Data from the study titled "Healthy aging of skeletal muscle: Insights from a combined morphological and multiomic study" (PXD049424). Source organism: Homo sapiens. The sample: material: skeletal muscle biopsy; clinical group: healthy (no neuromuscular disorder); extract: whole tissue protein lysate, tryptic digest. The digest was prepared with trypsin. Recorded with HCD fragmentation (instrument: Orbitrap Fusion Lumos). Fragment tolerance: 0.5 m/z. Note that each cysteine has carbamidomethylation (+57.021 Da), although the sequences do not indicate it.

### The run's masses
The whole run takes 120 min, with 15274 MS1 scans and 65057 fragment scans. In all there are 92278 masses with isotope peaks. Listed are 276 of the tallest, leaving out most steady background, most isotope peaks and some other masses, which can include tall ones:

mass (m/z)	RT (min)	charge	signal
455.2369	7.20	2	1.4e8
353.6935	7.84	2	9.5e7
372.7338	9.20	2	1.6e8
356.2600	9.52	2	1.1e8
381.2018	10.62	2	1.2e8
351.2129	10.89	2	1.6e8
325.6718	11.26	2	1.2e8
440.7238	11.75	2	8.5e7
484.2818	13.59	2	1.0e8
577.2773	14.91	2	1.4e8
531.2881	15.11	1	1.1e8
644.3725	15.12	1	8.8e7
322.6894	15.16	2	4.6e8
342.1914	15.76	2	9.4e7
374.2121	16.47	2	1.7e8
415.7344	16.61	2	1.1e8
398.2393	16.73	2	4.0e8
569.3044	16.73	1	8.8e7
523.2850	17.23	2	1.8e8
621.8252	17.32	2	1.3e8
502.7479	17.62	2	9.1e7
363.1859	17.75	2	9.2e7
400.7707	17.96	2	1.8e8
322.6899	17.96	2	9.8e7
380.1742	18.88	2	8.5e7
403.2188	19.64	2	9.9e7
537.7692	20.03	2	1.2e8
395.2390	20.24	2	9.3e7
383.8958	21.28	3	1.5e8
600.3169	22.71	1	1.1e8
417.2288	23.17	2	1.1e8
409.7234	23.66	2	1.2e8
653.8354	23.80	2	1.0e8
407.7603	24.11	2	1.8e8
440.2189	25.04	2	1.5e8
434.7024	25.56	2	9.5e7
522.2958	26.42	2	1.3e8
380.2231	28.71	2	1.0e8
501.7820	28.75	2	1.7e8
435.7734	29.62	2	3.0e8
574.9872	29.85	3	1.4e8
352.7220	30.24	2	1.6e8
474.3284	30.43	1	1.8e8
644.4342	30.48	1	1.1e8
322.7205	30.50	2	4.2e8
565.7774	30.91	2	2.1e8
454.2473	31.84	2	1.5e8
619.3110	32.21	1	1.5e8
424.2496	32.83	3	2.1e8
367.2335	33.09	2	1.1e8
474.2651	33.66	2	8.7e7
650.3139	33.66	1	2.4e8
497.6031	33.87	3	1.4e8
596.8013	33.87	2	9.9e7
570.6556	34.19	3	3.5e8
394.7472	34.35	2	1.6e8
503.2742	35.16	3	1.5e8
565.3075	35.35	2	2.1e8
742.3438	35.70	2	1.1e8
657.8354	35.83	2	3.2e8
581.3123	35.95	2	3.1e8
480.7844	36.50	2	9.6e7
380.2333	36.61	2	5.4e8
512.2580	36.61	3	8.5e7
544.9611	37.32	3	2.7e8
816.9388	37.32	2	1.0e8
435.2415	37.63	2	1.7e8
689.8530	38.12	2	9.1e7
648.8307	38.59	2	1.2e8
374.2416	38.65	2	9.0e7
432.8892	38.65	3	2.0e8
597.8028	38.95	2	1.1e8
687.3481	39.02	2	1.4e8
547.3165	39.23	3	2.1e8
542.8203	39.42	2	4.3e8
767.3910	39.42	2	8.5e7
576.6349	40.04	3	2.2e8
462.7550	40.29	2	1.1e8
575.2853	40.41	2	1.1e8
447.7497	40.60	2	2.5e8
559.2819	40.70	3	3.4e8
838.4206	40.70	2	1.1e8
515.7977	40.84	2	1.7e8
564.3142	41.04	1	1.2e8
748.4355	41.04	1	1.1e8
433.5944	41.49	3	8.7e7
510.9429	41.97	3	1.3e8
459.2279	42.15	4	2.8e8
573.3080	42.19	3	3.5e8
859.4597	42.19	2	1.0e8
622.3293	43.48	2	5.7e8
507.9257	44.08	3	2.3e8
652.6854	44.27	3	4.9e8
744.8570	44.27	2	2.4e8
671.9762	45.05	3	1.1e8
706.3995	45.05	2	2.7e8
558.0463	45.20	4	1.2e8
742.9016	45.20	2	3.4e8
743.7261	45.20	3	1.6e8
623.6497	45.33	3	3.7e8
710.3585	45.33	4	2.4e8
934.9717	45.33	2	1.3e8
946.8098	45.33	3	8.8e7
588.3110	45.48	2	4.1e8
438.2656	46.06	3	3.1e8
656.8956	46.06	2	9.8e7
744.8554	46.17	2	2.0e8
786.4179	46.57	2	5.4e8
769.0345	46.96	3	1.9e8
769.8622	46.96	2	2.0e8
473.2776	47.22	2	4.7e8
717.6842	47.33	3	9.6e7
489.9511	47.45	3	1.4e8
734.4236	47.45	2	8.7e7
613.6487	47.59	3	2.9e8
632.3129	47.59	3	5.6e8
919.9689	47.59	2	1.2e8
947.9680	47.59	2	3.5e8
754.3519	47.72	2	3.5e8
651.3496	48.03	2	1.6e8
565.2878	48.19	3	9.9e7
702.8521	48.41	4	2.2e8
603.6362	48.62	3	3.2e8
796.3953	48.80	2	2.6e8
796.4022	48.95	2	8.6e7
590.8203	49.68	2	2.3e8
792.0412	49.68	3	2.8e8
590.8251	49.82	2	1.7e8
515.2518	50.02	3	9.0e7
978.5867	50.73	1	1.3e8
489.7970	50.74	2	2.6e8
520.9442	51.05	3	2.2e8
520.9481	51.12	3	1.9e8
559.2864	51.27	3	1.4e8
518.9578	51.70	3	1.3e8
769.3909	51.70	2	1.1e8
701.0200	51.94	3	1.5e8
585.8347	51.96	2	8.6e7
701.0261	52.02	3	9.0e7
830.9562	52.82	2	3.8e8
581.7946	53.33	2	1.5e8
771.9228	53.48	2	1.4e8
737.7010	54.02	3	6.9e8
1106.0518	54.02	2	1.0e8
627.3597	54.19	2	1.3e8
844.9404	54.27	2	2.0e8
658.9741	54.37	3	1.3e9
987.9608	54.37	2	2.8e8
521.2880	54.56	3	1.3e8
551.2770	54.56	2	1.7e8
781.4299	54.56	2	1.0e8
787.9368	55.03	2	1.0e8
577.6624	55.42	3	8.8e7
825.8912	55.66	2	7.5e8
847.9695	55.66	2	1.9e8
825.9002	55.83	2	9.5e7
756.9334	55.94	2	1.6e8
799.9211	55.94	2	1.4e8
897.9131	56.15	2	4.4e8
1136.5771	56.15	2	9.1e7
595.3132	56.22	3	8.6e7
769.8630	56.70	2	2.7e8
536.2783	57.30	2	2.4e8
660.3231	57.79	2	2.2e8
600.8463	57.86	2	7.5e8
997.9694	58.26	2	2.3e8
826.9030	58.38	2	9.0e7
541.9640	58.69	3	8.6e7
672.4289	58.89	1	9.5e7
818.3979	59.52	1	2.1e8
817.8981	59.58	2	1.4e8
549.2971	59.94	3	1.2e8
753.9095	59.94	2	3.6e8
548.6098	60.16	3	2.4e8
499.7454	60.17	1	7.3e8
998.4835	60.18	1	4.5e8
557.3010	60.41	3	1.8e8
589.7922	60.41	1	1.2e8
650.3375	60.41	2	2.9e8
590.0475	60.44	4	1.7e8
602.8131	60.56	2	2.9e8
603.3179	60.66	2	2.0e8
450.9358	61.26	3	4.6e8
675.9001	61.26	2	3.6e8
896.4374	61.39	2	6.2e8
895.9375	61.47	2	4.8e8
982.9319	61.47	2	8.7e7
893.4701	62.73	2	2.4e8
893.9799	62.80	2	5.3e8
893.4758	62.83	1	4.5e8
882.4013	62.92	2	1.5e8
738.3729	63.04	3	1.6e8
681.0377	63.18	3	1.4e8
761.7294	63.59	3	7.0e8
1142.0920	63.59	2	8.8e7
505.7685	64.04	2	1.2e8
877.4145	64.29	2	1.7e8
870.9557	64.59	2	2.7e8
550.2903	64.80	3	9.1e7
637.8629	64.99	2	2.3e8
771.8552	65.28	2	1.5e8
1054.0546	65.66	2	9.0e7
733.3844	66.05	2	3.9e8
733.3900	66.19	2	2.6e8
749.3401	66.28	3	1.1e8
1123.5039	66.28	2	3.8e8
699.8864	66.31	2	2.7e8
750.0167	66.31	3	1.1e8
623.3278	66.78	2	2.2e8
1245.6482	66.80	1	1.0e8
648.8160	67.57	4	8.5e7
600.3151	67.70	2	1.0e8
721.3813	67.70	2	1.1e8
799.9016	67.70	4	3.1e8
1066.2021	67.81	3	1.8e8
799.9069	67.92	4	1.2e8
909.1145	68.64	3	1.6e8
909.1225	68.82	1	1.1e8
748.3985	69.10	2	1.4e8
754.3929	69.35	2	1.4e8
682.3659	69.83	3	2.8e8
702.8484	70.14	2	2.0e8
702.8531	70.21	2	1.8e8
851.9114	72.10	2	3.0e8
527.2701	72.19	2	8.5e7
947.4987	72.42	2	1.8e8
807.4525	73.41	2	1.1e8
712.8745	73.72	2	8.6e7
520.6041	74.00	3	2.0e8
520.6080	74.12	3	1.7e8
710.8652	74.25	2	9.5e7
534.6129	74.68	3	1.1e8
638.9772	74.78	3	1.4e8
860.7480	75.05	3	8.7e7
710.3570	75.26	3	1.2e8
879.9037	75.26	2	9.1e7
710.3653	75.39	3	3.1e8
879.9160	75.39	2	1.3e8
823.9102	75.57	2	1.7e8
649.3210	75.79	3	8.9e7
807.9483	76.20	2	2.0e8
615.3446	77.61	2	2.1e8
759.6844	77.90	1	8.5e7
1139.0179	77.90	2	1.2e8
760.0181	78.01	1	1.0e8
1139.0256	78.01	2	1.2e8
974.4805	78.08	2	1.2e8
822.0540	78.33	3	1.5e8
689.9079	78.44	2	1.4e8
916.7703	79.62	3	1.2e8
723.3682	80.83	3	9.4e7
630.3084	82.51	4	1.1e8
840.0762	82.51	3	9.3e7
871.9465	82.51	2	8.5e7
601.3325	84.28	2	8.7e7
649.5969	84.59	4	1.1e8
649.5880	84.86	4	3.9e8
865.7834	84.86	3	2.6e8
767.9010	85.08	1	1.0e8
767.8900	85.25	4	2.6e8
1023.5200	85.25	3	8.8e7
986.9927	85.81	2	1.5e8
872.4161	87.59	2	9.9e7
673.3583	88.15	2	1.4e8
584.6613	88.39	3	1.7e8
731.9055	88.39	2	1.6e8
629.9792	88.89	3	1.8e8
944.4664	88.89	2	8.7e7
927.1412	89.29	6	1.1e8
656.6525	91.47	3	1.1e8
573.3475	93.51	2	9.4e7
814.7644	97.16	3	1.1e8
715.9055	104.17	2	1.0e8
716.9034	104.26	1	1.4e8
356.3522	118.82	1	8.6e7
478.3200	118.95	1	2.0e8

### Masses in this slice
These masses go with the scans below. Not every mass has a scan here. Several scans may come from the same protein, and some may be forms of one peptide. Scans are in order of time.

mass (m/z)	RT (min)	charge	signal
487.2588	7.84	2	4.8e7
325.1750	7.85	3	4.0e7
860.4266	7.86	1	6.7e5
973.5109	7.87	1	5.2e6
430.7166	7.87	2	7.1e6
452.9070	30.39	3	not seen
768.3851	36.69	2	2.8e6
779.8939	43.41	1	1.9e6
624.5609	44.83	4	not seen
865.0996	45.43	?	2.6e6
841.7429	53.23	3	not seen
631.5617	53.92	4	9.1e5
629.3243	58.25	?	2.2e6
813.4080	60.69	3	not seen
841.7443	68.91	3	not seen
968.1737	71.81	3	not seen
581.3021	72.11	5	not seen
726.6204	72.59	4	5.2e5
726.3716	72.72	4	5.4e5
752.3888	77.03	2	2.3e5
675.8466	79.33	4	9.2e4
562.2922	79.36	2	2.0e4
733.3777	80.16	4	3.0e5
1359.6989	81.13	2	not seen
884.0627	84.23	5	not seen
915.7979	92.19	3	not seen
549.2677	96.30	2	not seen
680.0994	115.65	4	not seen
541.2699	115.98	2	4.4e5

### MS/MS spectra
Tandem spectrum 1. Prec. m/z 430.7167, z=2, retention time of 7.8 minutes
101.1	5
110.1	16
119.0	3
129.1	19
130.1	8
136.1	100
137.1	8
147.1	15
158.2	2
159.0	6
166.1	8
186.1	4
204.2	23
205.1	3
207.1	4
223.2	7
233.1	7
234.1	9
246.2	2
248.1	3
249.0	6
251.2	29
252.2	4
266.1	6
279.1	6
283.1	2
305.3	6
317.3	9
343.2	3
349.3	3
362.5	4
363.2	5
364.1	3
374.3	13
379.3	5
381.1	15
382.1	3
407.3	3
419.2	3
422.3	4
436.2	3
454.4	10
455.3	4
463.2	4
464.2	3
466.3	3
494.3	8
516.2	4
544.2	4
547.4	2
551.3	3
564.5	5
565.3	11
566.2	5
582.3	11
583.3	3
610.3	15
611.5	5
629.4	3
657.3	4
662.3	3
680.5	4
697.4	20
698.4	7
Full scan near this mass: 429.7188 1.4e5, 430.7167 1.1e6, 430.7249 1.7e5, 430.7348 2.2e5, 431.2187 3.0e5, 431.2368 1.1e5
Top candidate: YDQHLGK [confident]
Ion assignments: 110.1 is imm. H, 129.1 is y1-18, 147.1 is y1, 204.2 is y2, 251.2 is a2, 279.1 is b2, 317.3 is y3, 407.3 is b3, 454.4 is y4, 455.3 is y4 M+1, 544.2 is b4, 565.3 is y5-17, 566.2 is y5-17 M+1, 582.3 is y5, 583.3 is y5 M+1, 657.3 is b5, 697.4 is y6, 698.4 is y6 M+1

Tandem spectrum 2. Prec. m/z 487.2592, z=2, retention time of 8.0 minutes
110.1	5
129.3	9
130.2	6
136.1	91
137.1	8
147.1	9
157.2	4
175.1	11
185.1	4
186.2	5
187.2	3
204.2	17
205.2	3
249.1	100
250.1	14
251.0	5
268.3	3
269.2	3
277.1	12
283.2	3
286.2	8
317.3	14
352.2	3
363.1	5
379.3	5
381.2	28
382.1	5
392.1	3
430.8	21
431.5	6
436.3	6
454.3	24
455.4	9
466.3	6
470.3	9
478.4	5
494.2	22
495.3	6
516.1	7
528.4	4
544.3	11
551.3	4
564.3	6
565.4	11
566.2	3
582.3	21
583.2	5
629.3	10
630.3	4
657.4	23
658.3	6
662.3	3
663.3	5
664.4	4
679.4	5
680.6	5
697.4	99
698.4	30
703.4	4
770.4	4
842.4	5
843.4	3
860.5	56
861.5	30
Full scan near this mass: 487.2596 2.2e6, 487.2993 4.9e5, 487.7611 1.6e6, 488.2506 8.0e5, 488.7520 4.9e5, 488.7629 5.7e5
Relative to scan 1, this peptide measures about 113.09 Da heavier. The two peak together, so the shorter may have broken off the longer in the ion source. Recurring here: scan 1's y1, y2, y3, y4, y5 and y6. Moved by the same mass: that scan's b4 to 657.4 (b5 here), b5 to 770.4 (b6 here).
Top candidate: LYDQHLGK [confident]
Ion assignments: 110.1 is imm. H, 136.1 is imm. Y, 147.1 is y1, 186.2 is y2-18, 204.2 is y2, 249.1 is a2, 277.1 is b2, 317.3 is y3, 430.8 is y7^2+, 436.3 is y4-18, 454.3 is y4, 455.4 is y4 M+1, 565.4 is y5-17, 566.2 is y5-17 M+1, 582.3 is y5, 583.2 is y5 M+1, 629.3 is a5, 657.4 is b5, 658.3 is b5 M+1, 679.4 is y6-18, 697.4 is y6, 698.4 is y6 M+1, 770.4 is b6, 842.4 is y7-18, 860.5 is y7, 861.5 is y7 M+1

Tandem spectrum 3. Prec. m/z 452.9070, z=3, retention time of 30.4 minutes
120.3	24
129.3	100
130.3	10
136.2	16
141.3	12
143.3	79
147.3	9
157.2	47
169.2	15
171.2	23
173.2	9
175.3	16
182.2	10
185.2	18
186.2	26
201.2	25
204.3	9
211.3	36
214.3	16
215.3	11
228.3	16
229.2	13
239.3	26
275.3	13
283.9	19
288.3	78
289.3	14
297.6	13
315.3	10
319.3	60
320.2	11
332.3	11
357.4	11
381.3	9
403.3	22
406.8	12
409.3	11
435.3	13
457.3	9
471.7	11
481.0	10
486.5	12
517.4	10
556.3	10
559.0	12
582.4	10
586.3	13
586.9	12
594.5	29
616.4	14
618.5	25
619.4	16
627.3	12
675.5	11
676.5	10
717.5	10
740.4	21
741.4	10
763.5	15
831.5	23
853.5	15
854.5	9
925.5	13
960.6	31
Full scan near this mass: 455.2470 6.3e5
Top candidate: GKAEAHFALIHY [confident]
Ion assignments: 120.3 is imm. F, 129.3 is b3^2+, 136.2 is imm. Y, 169.2 is b2-17, 182.2 is y1, 186.2 is b2, 239.3 is b3-18, 319.3 is y2, 406.8 is b8^2+, 457.3 is b5, 486.5 is y8^2+, 586.3 is y10^2+, 594.5 is b6, 616.4 is y5, 763.5 is y6, 925.5 is b9

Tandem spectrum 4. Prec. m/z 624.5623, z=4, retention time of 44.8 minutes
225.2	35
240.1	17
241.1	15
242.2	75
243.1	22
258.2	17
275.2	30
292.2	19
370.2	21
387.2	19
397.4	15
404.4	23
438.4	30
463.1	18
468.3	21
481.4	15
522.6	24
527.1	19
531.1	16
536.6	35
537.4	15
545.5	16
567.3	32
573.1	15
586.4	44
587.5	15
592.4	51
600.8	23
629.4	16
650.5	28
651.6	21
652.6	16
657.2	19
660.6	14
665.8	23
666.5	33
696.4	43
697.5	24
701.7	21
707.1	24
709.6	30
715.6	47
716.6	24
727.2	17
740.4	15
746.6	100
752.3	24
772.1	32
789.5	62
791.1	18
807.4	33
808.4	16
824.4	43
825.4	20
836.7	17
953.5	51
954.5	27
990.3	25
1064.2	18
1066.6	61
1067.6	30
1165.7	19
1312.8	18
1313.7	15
Top candidate: LQQFFNHHMFVLEQEEYKK [confident]
Ion assignments: 242.2 is b2, 258.2 is y2-17, 275.2 is y2, 370.2 is b3, 438.4 is y3, 527.1 is b8^2+, 567.3 is y4, 592.4 is b9^2+, 600.8 is b14^3+, 660.6 is y15^3+, 665.8 is b10^2+, 696.4 is y5, 697.5 is y5 M+1, 709.6 is y16^3+, 715.6 is b11^2+, 752.3 is y17^3+, 772.1 is b12^2+, 791.1 is y12^2+, 807.4 is y6-17, 808.4 is y6-17 M+1, 824.4 is y6, 825.4 is y6 M+1, 836.7 is b13^2+, 953.5 is y7, 954.5 is y7 M+1, 990.3 is y15^2+, 1066.6 is y8, 1067.6 is y8 M+1, 1165.7 is y9, 1312.8 is y10, 1313.7 is y10 M+1

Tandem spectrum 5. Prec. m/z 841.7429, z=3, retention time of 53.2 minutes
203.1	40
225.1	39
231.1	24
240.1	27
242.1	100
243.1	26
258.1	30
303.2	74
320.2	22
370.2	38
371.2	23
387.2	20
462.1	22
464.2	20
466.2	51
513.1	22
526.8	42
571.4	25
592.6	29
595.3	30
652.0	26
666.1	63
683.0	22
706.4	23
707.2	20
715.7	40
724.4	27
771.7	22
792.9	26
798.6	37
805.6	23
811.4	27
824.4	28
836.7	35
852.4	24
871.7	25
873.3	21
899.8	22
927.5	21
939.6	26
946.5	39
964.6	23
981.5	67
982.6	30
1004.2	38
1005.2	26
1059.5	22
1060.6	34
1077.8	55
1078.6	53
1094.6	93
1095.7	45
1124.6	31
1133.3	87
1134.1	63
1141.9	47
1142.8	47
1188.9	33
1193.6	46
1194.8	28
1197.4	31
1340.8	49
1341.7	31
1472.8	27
Against scan 4, the neutral mass is about 27.99 Da heavier. The peaks in common include scan 4's b2, b3, b8^2+, b9^2+, b10^2+, b11^2+ and b13^2+. Shifted by that mass: scan 4's y2 to 303.2, y3 to 466.2, y4 to 595.3, y5 to 724.4, y6 to 852.4.
Top candidate: LQQFFNHHMFVLEQEEYK(fo)K [fairly confident]
Ion assignments: 242.1 is b2, 303.2 is y2, 370.2 is b3, 466.2 is y3, 526.8 is b8^2+, 592.6 is b9^2+, 595.3 is y4, 666.1 is b10^2+, 706.4 is y5-18 or b11-18^2+, 715.7 is b11^2+, 724.4 is y5, 836.7 is b13^2+, 852.4 is y6, 873.3 is y13^2+, 981.5 is y7, 982.6 is y7 M+1, 1004.2 is y15^2+, 1077.8 is y16^2+, 1094.6 is y8, 1095.7 is y8 M+1, 1141.9 is y17^2+, 1188.9 is b18^2+, 1193.6 is y9, 1194.8 is y9 M+1, 1340.8 is y10, 1341.7 is y10 M+1

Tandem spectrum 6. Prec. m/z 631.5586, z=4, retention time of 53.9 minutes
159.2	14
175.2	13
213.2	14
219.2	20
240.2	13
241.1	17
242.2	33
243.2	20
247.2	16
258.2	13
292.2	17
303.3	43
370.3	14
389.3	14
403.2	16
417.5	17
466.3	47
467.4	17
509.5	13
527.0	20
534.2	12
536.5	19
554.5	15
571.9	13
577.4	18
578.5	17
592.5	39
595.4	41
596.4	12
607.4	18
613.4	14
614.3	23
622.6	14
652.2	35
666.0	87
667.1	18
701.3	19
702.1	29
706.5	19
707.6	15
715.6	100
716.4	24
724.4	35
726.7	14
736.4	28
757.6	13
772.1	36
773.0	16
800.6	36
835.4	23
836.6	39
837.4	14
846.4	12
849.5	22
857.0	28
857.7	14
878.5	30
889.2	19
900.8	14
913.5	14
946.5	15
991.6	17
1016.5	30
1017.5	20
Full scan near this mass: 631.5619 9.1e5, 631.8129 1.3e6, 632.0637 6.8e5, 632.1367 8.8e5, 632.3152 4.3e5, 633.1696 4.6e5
The same neutral mass as scan 5, at another charge. A modification may sit on another residue here, which would move the fragments between the two sites. Shared peaks include scan 5's b9^2+, b10^2+, b11^2+, b13^2+, y2, y3, y4 and y5.
Top candidate: LQQFFNHHMFVLEQEEYKK(fo) [leaning]; LQQFFNHHMFVLEQEEYK(fo)K [doubtful]
Localization is not certain.
Ion assignments (best match): 175.2 is y1, 242.2 is b2, 303.3 is y2, 370.3 is b3, 466.3 is y3, 467.4 is y3 M+1, 527.0 is b8^2+, 592.5 is b9^2+, 595.4 is y4, 596.4 is y4 M+1, 666.0 is b10^2+, 715.6 is b11^2+, 724.4 is y5, 736.4 is y11^2+, 772.1 is b12^2+, 835.4 is y6-17, 836.6 is b13^2+, 900.8 is b14^2+

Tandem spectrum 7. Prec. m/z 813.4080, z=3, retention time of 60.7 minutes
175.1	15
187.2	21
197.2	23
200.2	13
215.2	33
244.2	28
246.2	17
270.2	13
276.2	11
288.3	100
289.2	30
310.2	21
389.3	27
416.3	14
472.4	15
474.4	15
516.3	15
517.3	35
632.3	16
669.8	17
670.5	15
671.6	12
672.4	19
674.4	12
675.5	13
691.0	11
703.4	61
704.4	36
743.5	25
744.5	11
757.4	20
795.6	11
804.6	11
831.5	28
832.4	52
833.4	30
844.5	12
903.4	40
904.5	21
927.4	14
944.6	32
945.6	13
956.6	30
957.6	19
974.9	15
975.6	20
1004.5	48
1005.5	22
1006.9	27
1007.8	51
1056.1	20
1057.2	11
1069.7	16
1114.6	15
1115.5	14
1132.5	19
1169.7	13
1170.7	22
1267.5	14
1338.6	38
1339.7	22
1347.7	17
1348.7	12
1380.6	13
Top candidate: SAMKTLAQLFSGAQTAEGEGAGGGAK [fairly confident]
Ion assignments: 200.2 is y2-18, 389.3 is y5, 416.3 is b8^2+, 517.3 is y7, 632.3 is b6, 674.4 is y16^2+, 703.4 is y9 or b7, 804.6 is y18^2+, 831.5 is b8, 832.4 is y10, 833.4 is y10 M+1, 903.4 is y11, 904.5 is y11 M+1, 944.6 is b9, 945.6 is b9 M+1, 1004.5 is y12, 1005.5 is y12 M+1, 1132.5 is y13, 1347.7 is y16, 1348.7 is y16 M+1

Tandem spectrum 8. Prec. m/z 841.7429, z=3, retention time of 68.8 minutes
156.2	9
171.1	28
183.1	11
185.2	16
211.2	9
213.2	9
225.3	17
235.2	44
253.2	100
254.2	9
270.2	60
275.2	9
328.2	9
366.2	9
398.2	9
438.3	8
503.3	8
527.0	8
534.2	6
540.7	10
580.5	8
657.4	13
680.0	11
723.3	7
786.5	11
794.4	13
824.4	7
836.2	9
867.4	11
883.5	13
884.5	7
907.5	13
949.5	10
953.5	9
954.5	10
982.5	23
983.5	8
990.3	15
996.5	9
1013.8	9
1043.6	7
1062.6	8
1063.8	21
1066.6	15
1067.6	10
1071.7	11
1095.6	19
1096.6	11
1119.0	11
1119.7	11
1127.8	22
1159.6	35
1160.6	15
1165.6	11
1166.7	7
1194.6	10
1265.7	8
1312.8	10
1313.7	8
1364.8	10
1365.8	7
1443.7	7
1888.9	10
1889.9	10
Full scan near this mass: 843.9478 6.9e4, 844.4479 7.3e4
Against scan 4, this peptide measures about 27.99 Da heavier. Recurring here: scan 4's y2, y3, y6, y7, y8, y9, y10 and y15^2+. Moved by the same mass, divided by the ion's charge: that scan's b2 to 270.2, b3 to 398.2, b8^2+ to 540.7, b10^2+ to 680.0.
Top candidate: (fo)-LQQFFNHHMFVLEQEEYKK [leaning]
Ion assignments: 253.2 is b2-17, 270.2 is b2, 275.2 is y2, 398.2 is b3, 438.3 is y3, 534.2 is y8^2+, 540.7 is b8^2+, 680.0 is b10^2+, 824.4 is y6, 907.5 is y14-18^2+, 953.5 is y7, 990.3 is y15^2+, 1043.6 is b16^2+, 1062.6 is b8-18, 1063.8 is y16^2+, 1066.6 is y8, 1067.6 is y8 M+1, 1127.8 is y17^2+, 1165.6 is y9, 1166.7 is y9 M+1, 1312.8 is y10, 1313.7 is y10 M+1, 1443.7 is y11

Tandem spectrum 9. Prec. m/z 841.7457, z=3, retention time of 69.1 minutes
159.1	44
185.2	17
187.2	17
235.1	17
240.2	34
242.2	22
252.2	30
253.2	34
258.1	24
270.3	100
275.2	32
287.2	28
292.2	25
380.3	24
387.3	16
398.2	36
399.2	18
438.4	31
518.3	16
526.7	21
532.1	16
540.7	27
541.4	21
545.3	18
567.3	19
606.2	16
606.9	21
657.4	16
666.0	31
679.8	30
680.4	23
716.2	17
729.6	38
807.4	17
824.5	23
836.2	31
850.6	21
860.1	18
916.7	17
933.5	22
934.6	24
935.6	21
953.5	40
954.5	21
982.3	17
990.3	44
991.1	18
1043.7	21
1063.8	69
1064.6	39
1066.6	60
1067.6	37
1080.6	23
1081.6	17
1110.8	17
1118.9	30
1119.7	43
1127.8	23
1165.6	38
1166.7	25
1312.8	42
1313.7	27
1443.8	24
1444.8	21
Compared with scan 4, the neutral mass is about 28.00 Da heavier. The peaks in common include that scan's y3, y4, y6, y7, y8, y9, y10 and y15^2+. Shifted by that mass, divided by the ion's charge: that scan's b2 to 270.3, b3 to 398.2, b9^2+ to 606.2, b10^2+ to 679.8, b11^2+ to 729.6.
Top candidate: (fo)-LQQFFNHHMFVLEQEEYKK [leaning]
Ion assignments: 242.2 is a2, 252.2 is b2-18, 253.2 is b2-17, 258.1 is y2-17, 270.3 is b2, 275.2 is y2, 380.3 is b3-18, 398.2 is b3, 438.4 is y3, 545.3 is b4, 567.3 is y4, 606.2 is b9^2+, 679.8 is b10^2+, 729.6 is b11^2+, 807.4 is y6-17, 824.5 is y6, 850.6 is b13^2+ or y13-18^2+, 916.7 is y14^2+, 953.5 is y7, 954.5 is y7 M+1, 990.3 is y15^2+, 1043.7 is b16^2+, 1063.8 is y16^2+, 1066.6 is y8, 1067.6 is y8 M+1, 1080.6 is b8, 1081.6 is b8 M+1, 1127.8 is y17^2+, 1165.6 is y9, 1166.7 is y9 M+1, 1312.8 is y10, 1313.7 is y10 M+1, 1443.8 is y11, 1444.8 is y11 M+1

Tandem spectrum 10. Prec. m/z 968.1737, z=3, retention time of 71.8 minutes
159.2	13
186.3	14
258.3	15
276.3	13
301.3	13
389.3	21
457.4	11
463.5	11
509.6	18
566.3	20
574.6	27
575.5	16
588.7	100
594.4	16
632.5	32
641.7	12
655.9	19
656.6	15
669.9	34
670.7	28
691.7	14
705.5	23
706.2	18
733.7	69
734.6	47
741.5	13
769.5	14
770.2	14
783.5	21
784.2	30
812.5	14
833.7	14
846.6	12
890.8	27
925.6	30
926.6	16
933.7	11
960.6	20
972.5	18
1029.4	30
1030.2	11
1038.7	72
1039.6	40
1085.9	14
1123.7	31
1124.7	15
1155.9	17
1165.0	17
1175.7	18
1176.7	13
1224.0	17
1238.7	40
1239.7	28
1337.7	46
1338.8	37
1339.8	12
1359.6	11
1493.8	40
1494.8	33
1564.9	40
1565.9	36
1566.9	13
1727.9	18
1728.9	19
Compared with scan 3, this peptide measures about 1545.80 Da heavier. The peaks in common include that scan's b2, b5, b6 and b9. Moved by the same mass, divided by the ion's charge: that scan's y1 to 1727.9 (y15 here), y10^2+ to 1359.6 (y24^2+ here).
Top candidate: GKAEAHFALIHYAGVVDYNITGWLEK [fairly confident]
Ion assignments: 159.2 is imm. W, 186.3 is b2, 258.3 is y2-18, 276.3 is y2, 389.3 is y3, 457.4 is b5, 463.5 is b9^2+, 588.7 is b11^2+, 594.4 is b6, 632.5 is y5, 705.5 is b13^2+, 733.7 is b14^2+, 741.5 is b7, 812.5 is b8, 846.6 is y7, 890.8 is b17^2+, 925.6 is b9, 926.6 is b9 M+1, 960.6 is y8, 972.5 is b18^2+, 1029.4 is b19^2+, 1038.7 is b10, 1039.6 is b10 M+1, 1085.9 is b20^2+, 1123.7 is y9, 1124.7 is y9 M+1, 1165.0 is b22^2+, 1175.7 is b11, 1176.7 is b11 M+1, 1224.0 is y21^2+, 1238.7 is y10, 1239.7 is y10 M+1, 1337.7 is y11, 1359.6 is y24^2+, 1493.8 is y13, 1494.8 is y13 M+1, 1564.9 is y14, 1727.9 is y15, 1728.9 is y15 M+1

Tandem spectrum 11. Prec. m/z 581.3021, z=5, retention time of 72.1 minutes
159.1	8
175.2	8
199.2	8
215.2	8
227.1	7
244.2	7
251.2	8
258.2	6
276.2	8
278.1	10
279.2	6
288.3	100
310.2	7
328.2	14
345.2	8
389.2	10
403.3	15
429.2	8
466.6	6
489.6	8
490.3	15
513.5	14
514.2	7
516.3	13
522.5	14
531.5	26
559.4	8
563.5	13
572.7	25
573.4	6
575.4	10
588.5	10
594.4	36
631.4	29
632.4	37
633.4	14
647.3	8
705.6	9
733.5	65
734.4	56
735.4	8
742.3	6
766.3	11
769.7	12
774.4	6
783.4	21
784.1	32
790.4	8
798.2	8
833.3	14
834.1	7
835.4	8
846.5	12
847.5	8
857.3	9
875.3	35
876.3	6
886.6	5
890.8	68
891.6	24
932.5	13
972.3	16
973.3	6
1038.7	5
The same neutral mass as scan 10, in a different charge state and at about the same time. Shared peaks include scan 10's b10, b13^2+, b17^2+, b18^2+, y2, y3, y5 and y7.
Top candidate: GKAEAHFALIHYAGVVDYNITGWLEK [confident]
Ion assignments: 159.1 is imm. W, 258.2 is y2-18, 276.2 is y2, 288.3 is y4^2+, 389.2 is y3, 575.4 is y4, 594.4 is b6, 632.4 is y5, 633.4 is y5 M+1, 705.6 is b13^2+, 733.5 is y6, 783.4 is y14^2+ or b15^2+, 833.3 is b16^2+, 846.5 is y7, 847.5 is y7 M+1, 890.8 is b17^2+, 972.3 is b18^2+, 1038.7 is b10

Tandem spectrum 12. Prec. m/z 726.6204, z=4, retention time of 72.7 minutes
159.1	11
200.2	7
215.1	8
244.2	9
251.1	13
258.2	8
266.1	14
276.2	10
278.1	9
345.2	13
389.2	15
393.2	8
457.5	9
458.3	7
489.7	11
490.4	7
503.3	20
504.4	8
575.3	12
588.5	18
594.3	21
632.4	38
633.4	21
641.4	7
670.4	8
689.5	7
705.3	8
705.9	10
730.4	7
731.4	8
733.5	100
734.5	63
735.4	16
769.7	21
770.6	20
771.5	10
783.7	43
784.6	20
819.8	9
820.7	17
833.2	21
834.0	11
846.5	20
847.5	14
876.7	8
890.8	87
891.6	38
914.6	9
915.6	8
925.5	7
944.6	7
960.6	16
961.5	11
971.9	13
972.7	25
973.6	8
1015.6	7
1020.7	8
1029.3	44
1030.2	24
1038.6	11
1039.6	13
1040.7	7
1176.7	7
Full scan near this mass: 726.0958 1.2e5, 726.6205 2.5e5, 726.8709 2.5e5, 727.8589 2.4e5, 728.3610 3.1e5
Top candidate: unknown

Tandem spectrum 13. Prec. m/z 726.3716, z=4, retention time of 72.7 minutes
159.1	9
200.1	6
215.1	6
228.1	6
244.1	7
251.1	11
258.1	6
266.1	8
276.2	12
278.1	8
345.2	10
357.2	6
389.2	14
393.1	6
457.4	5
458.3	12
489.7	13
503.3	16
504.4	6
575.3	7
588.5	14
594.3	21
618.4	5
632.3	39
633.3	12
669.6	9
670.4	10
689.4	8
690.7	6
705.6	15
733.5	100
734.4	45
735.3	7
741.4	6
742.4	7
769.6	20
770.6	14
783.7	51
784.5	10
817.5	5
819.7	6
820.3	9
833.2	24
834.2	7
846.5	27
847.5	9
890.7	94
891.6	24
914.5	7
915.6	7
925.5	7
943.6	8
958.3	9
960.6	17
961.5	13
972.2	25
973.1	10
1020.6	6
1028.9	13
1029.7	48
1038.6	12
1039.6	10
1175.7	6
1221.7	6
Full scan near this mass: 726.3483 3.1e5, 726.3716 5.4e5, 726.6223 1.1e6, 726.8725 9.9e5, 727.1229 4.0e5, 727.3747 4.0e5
The same neutral mass as scan 11, at another charge. Recurring here: that scan's b17^2+, b18^2+, y2, y3, y4, y5, y6 and y7.
Top candidate: GKAEAHFALIHYAGVVDYNITGWLEK [fairly confident]
Ion assignments: 159.1 is imm. W, 258.1 is y2-18, 276.2 is y2, 389.2 is y3, 489.7 is b14^3+, 575.3 is y4, 588.5 is b11^2+, 594.3 is b6, 632.3 is y5, 633.3 is y5 M+1, 669.6 is y11^2+ or b12^2+, 705.6 is b13^2+, 733.5 is y6, 734.4 is y6 M+1, 741.4 is b7, 783.7 is b15^2+, 833.2 is b16^2+, 846.5 is y7, 847.5 is y7 M+1, 890.7 is b17^2+, 925.5 is b9, 960.6 is y8, 961.5 is y8 M+1, 972.2 is b18^2+, 1028.9 is b19^2+, 1038.6 is b10, 1039.6 is b10 M+1, 1175.7 is b11, 1221.7 is y10-17

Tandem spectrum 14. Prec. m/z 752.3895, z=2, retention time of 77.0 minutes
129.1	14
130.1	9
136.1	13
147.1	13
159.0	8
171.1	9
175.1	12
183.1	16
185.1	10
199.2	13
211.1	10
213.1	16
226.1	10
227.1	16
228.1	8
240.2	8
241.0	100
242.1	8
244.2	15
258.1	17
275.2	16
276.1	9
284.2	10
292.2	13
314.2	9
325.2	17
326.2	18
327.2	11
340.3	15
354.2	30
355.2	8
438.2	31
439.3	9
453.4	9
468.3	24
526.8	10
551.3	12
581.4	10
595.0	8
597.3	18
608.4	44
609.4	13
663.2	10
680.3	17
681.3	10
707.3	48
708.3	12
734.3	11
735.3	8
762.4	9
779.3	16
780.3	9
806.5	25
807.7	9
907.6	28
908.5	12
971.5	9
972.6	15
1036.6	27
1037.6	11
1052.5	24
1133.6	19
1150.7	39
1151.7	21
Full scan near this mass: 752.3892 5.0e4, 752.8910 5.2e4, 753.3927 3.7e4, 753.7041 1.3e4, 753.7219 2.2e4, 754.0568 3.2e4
Top candidate: (fo)-DPLNETVVGLYQK [fairly confident]
Ion assignments: 129.1 is y1-18, 136.1 is imm. Y, 147.1 is y1, 213.1 is a2, 241.0 is b2, 275.2 is y2, 326.2 is a3, 354.2 is b3, 355.2 is b3 M+1, 438.2 is y3, 439.3 is y3 M+1, 468.3 is b4, 551.3 is y4, 597.3 is b5, 608.4 is y5, 609.4 is y5 M+1, 680.3 is b6-18, 707.3 is y6, 708.3 is y6 M+1, 779.3 is b7-18, 780.3 is b7-18 M+1, 806.5 is y7, 907.6 is y8, 908.5 is y8 M+1, 1036.6 is y9, 1037.6 is y9 M+1, 1133.6 is y10-17, 1150.7 is y10, 1151.7 is y10 M+1

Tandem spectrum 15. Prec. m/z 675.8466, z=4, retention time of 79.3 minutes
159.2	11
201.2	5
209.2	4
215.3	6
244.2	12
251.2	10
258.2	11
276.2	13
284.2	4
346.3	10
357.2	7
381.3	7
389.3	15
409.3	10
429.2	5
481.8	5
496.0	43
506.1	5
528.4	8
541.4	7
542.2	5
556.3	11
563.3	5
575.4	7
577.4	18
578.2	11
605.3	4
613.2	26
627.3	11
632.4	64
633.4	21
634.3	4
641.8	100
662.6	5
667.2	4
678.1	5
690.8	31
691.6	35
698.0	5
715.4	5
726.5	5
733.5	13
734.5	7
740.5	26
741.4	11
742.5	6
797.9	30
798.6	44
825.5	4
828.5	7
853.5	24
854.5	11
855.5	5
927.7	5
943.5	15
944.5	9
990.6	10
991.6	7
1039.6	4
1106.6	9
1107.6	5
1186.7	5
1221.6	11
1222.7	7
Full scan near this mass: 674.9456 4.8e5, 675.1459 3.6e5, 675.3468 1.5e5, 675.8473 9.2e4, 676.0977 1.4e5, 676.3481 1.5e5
Top candidate: AEAHFALIHYAGVVDYN(-nh3)ITGWLEK [tentative]
Ion assignments: 159.2 is imm. W, 201.2 is b2, 244.2 is a3, 258.2 is y2-18, 276.2 is y2, 381.3 is a4, 389.3 is y3, 409.3 is b4, 496.0 is b9^2+, 528.4 is a5, 556.3 is b5, 575.4 is y4, 577.4 is b10^2+, 613.2 is b11^2+ or b17-18^3+, 627.3 is b6, 632.4 is y5, 633.4 is y5 M+1, 641.8 is b12^2+, 690.8 is b13^2+, 715.4 is y6-18, 733.5 is y6, 734.5 is y6 M+1, 740.5 is b7 or b14^2+, 797.9 is b15^2+, 825.5 is a8, 828.5 is y7-18, 853.5 is b8, 854.5 is b8 M+1, 943.5 is y8, 944.5 is y8 M+1, 990.6 is b9, 991.6 is b9 M+1, 1106.6 is y9, 1107.6 is y9 M+1, 1221.6 is y10, 1222.7 is y10 M+1

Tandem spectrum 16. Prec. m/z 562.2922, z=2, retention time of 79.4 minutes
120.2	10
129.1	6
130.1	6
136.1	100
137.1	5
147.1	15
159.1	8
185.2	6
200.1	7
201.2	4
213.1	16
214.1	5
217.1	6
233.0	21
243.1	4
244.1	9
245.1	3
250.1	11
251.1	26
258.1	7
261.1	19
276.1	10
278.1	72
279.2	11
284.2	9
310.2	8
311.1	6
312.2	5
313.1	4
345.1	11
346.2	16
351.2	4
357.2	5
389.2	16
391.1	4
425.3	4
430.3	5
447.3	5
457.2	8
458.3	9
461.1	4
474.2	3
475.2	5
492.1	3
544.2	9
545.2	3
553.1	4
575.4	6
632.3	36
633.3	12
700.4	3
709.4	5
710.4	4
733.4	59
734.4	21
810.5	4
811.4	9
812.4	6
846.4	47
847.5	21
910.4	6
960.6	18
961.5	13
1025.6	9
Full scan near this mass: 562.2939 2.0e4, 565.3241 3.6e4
Compared with scan 13, the neutral mass is about 1778.89 Da lighter. Recurring here: scan 13's y2, y3, y4, y5, y6, y7 and y8.
Top candidate: YNITGWLEK [confident]
Ion assignments: 129.1 is y1-18, 147.1 is y1, 159.1 is imm. W, 250.1 is a2, 258.1 is y2-18, 261.1 is b2-17, 276.1 is y2, 278.1 is b2, 389.2 is y3, 391.1 is b3, 474.2 is b4-18, 475.2 is b4-17, 492.1 is b4, 575.4 is y4, 632.3 is y5, 633.3 is y5 M+1, 733.4 is y6, 734.4 is y6 M+1, 846.4 is y7, 847.5 is y7 M+1, 960.6 is y8, 961.5 is y8 M+1

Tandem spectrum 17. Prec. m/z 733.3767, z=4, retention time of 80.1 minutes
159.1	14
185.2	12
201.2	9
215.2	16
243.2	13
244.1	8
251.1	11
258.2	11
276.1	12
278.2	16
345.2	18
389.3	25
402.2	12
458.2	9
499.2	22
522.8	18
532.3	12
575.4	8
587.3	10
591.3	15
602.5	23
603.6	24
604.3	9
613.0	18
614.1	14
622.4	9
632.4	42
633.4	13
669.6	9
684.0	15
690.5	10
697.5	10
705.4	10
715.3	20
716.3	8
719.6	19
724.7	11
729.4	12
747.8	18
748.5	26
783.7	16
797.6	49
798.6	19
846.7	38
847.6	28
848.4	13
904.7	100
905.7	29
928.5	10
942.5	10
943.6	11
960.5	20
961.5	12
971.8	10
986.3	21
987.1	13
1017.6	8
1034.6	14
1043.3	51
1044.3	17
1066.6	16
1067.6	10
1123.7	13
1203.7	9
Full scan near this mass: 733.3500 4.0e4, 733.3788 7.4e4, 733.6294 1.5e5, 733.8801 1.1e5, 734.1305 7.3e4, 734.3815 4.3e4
Top candidate: (fo)-GKAEAHFALIHYAGVVDYNITGWLEK [doubtful]; GK(fo)AEAHFALIHYAGVVDYNITGWLEK [doubtful]
Localization is not certain.
Ion assignments (best match): 159.1 is imm. W, 243.2 is b5^2+, 258.2 is y2-18, 276.1 is y2, 389.3 is y3, 575.4 is y4, 602.5 is b11^2+, 604.3 is b6-18, 622.4 is b6 or y16^3+, 632.4 is y5, 633.4 is y5 M+1, 684.0 is b12^2+, 719.6 is b13^2+, 747.8 is b14^2+ or y13^2+, 797.6 is b15^2+, 846.7 is y7 or b16^2+, 904.7 is b17^2+, 942.5 is y8-18, 960.5 is y8, 961.5 is y8 M+1, 986.3 is b18^2+, 1043.3 is b19^2+, 1066.6 is b10, 1067.6 is b10 M+1, 1123.7 is y9, 1203.7 is b11

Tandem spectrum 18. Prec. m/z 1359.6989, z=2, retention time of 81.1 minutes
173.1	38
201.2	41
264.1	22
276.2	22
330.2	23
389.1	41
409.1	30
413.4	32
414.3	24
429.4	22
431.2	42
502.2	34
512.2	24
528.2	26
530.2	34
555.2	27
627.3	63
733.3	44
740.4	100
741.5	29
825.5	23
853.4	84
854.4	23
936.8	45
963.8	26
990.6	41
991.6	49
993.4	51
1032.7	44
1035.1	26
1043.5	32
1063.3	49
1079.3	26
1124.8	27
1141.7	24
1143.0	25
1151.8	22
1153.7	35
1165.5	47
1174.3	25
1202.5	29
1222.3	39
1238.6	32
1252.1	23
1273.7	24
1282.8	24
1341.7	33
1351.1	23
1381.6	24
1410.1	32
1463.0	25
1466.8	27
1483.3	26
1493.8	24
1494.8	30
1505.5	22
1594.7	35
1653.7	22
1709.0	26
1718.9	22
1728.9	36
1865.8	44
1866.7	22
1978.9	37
Compared with scan 13, the neutral mass is about 184.07 Da lighter. Recurring here: scan 13's y2, y3 and y6.
Top candidate: AEAHFALIHYAGVVDYN(deam)ITGWLEK [fairly confident]
Ion assignments: 173.1 is a2, 201.2 is b2, 276.2 is y2, 389.1 is y3, 409.1 is b4, 528.2 is a5, 627.3 is b6, 733.3 is y6, 740.4 is b7, 741.5 is b7 M+1, 825.5 is a8, 853.4 is b8, 854.4 is b8 M+1, 990.6 is b9, 993.4 is b18^2+, 1124.8 is y9, 1153.7 is b10, 1165.5 is b21^2+, 1222.3 is b22^2+, 1494.8 is y13, 1594.7 is b15, 1728.9 is y15, 1865.8 is y16, 1866.7 is y16 M+1, 1978.9 is y17

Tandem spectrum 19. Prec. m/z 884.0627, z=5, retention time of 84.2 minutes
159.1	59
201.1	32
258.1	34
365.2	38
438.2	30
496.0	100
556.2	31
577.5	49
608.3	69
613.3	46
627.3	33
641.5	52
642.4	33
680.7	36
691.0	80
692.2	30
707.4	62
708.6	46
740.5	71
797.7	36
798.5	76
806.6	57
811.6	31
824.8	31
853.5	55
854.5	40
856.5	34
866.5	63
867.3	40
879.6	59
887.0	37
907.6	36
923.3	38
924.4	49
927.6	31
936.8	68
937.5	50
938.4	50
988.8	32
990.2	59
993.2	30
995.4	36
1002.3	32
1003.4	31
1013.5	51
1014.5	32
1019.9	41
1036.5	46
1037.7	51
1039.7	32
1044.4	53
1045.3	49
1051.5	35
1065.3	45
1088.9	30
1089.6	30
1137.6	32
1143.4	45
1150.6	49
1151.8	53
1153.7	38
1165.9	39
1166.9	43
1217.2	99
Relative to scan 18, the neutral mass is about 1697.89 Da heavier. The peaks in common include scan 18's b2, b6, b8, b10 and b18^2+.
Top candidate: AEAHFALIHYAGVVDYNITGWLEKNKDPLNETVVGLYQK [confident]
Ion assignments: 159.1 is imm. W, 201.1 is b2, 438.2 is y3, 556.2 is b5, 577.5 is b10^2+, 608.3 is y5, 627.3 is b6, 641.5 is b12^2+, 691.0 is b13^2+, 707.4 is y6, 806.6 is y7, 853.5 is b8, 879.6 is b16^2+, 907.6 is y8, 993.2 is b18^2+, 1036.5 is y9, 1137.6 is y19^2+, 1150.6 is y10, 1153.7 is b10

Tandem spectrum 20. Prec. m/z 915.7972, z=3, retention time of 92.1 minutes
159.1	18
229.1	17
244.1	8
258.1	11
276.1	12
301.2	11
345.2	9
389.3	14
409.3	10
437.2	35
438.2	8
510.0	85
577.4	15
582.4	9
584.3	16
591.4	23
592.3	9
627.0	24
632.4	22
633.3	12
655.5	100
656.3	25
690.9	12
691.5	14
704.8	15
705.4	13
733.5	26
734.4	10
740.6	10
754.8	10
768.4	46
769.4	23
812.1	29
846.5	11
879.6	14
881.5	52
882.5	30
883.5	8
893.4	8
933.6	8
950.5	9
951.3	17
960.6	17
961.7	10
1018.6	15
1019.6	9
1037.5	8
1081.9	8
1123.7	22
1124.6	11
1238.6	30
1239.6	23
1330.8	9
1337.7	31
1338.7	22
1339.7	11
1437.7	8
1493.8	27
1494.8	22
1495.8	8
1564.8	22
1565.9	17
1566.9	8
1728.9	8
Against scan 18, this peptide measures about 26.99 Da heavier. Shared peaks include that scan's y2, y3 and y6.
Top candidate: (fo)-AEAHFALIHYAGVVDYNITGWLEK [fairly confident]
Ion assignments: 159.1 is imm. W, 229.1 is b2, 258.1 is y2-18, 276.1 is y2, 389.3 is y3, 409.3 is a4, 437.2 is b4, 438.2 is b4 M+1, 510.0 is b9^2+, 584.3 is b5, 591.4 is b10^2+, 627.0 is b11^2+, 632.4 is y5, 633.3 is y5 M+1, 655.5 is b12^2+, 704.8 is b13^2+, 733.5 is y6, 734.4 is y6 M+1, 754.8 is b14^2+, 768.4 is b7, 769.4 is b7 M+1, 812.1 is b15^2+, 846.5 is y7, 881.5 is b8, 882.5 is b8 M+1, 893.4 is b16^2+, 950.5 is b17^2+, 960.6 is y8, 961.7 is y8 M+1, 1018.6 is b9, 1019.6 is b9 M+1, 1081.9 is y19^2+, 1123.7 is y9, 1124.6 is y9 M+1, 1238.6 is y10, 1239.6 is y10 M+1, 1337.7 is y11, 1338.7 is y11 M+1, 1493.8 is y13, 1494.8 is y13 M+1, 1564.8 is y14, 1565.9 is y14 M+1

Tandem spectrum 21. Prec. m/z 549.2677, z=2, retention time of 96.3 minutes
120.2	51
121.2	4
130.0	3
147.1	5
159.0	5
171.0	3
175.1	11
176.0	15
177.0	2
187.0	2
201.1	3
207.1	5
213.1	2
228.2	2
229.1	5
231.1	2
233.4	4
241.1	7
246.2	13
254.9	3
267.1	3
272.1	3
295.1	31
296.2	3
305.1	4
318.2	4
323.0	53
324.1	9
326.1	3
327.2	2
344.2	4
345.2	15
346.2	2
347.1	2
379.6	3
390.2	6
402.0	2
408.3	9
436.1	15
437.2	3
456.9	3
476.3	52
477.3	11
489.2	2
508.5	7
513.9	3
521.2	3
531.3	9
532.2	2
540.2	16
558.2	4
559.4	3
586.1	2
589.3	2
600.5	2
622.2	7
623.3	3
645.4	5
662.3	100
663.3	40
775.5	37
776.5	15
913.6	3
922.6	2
Top candidate: (fo)-M(ox)FLWMVAR [fairly confident]
Ion assignments: 120.2 is imm. F, 159.0 is imm. W, 175.1 is y1, 176.0 is b1, 229.1 is y2-17, 246.2 is y2, 295.1 is a2, 305.1 is b2-18, 323.0 is b2, 345.2 is y3, 408.3 is a3, 436.1 is b3, 437.2 is b3 M+1, 476.3 is y4, 477.3 is y4 M+1, 540.2 is p-18^2+, 622.2 is b4, 623.3 is b4 M+1, 662.3 is y5, 663.3 is y5 M+1, 775.5 is y6, 776.5 is y6 M+1

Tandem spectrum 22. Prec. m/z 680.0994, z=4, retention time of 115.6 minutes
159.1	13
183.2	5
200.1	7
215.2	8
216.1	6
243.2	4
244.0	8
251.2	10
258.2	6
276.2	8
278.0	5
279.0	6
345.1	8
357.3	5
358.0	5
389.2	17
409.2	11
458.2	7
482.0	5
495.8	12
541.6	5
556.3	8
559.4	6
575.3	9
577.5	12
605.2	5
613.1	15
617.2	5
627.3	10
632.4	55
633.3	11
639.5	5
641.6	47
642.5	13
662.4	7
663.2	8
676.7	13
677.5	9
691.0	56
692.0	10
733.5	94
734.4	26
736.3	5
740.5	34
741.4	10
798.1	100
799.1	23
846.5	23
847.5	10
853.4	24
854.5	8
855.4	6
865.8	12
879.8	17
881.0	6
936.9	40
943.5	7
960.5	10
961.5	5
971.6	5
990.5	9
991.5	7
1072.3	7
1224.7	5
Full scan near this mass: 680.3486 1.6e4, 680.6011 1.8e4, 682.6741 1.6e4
Relative to scan 18, this peptide measures about 1.01 Da lighter. Shared peaks include scan 18's b4, b6, b8, b9, y2, y3 and y6.
Top candidate: AEAHFALIHYAGVVDYNITGWLEK [confident]
Ion assignments: 159.1 is imm. W, 183.2 is b2-18, 244.0 is a3, 258.2 is y2-18, 276.2 is y2, 389.2 is y3, 409.2 is b4, 495.8 is b9^2+, 556.3 is b5, 575.3 is y4, 577.5 is b10^2+, 613.1 is b11^2+, 627.3 is b6, 632.4 is y5, 633.3 is y5 M+1, 641.6 is b12^2+, 691.0 is b13^2+, 733.5 is y6, 734.4 is y6 M+1, 740.5 is b14^2+ or b7, 798.1 is b15^2+, 846.5 is y7, 847.5 is y7 M+1, 853.4 is b8, 854.5 is b8 M+1, 879.8 is b16^2+, 936.9 is b17^2+, 943.5 is y8-17, 960.5 is y8, 961.5 is y8 M+1, 990.5 is b9, 991.5 is b9 M+1, 1224.7 is b11

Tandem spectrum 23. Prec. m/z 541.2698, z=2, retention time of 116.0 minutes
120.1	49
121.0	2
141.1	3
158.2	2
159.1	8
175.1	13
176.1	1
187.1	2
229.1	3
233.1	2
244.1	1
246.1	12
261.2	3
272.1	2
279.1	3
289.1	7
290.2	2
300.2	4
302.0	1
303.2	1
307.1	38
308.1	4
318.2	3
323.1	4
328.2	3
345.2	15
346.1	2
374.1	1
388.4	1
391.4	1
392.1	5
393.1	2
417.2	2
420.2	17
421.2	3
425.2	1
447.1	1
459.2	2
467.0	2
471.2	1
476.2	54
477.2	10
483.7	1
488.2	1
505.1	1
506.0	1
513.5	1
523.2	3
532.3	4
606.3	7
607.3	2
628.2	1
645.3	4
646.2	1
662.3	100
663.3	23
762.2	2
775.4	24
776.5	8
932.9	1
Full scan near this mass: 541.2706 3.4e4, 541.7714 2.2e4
Compared with scan 21, this peptide measures about 16.00 Da lighter. Recurring here: that scan's y1, y2, y3, y4, y5 and y6. Moved by the same mass: that scan's b2 to 307.1, b3 to 420.2, b4 to 606.3.
Top candidate: (fo)-MFLWMVAR [leaning]
Ion assignments: 120.1 is imm. F, 159.1 is imm. W, 175.1 is y1, 229.1 is y2-17, 246.1 is y2, 279.1 is a2, 289.1 is b2-18, 307.1 is b2, 328.2 is y3-17, 345.2 is y3, 392.1 is a3, 420.2 is b3, 421.2 is b3 M+1, 476.2 is y4, 477.2 is y4 M+1, 532.3 is p-18^2+, 606.3 is b4, 607.3 is b4 M+1, 645.3 is y5-17, 646.2 is y5-17 M+1, 662.3 is y5, 663.3 is y5 M+1, 775.4 is y6, 776.5 is y6 M+1

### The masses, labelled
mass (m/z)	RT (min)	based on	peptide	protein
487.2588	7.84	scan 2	LYDQHLGK	MYH2 (or a close relative)
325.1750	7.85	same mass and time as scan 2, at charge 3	LYDQHLGK	MYH2 (or a close relative)
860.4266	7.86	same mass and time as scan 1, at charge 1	YDQHLGK	MYH2 (or a close relative)
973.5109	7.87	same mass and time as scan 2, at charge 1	LYDQHLGK	MYH2 (or a close relative)
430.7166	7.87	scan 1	YDQHLGK	MYH2 (or a close relative)
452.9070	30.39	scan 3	GKAEAHFALIHY	MYH2
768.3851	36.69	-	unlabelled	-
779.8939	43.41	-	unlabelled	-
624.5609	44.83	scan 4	LQQFFNHHMFVLEQEEYKK	MYH2 (or a close relative)
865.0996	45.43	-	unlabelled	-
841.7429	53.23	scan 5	LQQFFNHHMFVLEQEEYK(fo)K	MYH2 (or a close relative)
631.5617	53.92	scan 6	LQQFFNHHMFVLEQEEYKK(fo) (site uncertain)	MYH2 (or a close relative)
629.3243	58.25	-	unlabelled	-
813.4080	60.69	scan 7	SAMKTLAQLFSGAQTAEGEGAGGGAK	MYH2
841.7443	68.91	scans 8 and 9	(fo)-LQQFFNHHMFVLEQEEYKK (uncertain)	MYH2 (or a close relative), if the peptide is right
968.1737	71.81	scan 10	GKAEAHFALIHYAGVVDYNITGWLEK	MYH2
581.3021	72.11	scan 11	GKAEAHFALIHYAGVVDYNITGWLEK	MYH2
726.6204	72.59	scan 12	unlabelled	-
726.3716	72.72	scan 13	GKAEAHFALIHYAGVVDYNITGWLEK	MYH2
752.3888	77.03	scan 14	(fo)-DPLNETVVGLYQK	MYH2 (or a close relative)
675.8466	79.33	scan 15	AEAHFALIHYAGVVDYN(-nh3)ITGWLEK (only a guess)	MYH2, if the peptide is right
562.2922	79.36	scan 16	YNITGWLEK	MYH2
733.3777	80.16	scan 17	(fo)-GKAEAHFALIHYAGVVDYNITGWLEK (only a guess)	MYH2, if the peptide is right
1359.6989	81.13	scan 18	AEAHFALIHYAGVVDYN(deam)ITGWLEK	MYH2
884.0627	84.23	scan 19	AEAHFALIHYAGVVDYNITGWLEKNKDPLNETVVGLYQK	MYH2
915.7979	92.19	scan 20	(fo)-AEAHFALIHYAGVVDYNITGWLEK	MYH2
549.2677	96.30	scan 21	(fo)-M(ox)FLWMVAR	MYH2
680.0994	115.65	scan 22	AEAHFALIHYAGVVDYNITGWLEK	MYH2
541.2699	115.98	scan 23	(fo)-MFLWMVAR (uncertain)	MYH2, if the peptide is right

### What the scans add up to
- Scans 1, 2, 3, 4, 5, 6, 7, 10, 11, 13, 14, 16, 18, 19, 20, 21 and 22: 11 peptides of Myosin-2 (MYH2, Q9UKX2). These scans cover residues 438-445, 488-506, 555-562 and 574-640 of its 1941 residues. 4 of the peptides could also come from a close relative. Scans 8, 9, 15, 17 and 23 may belong here too.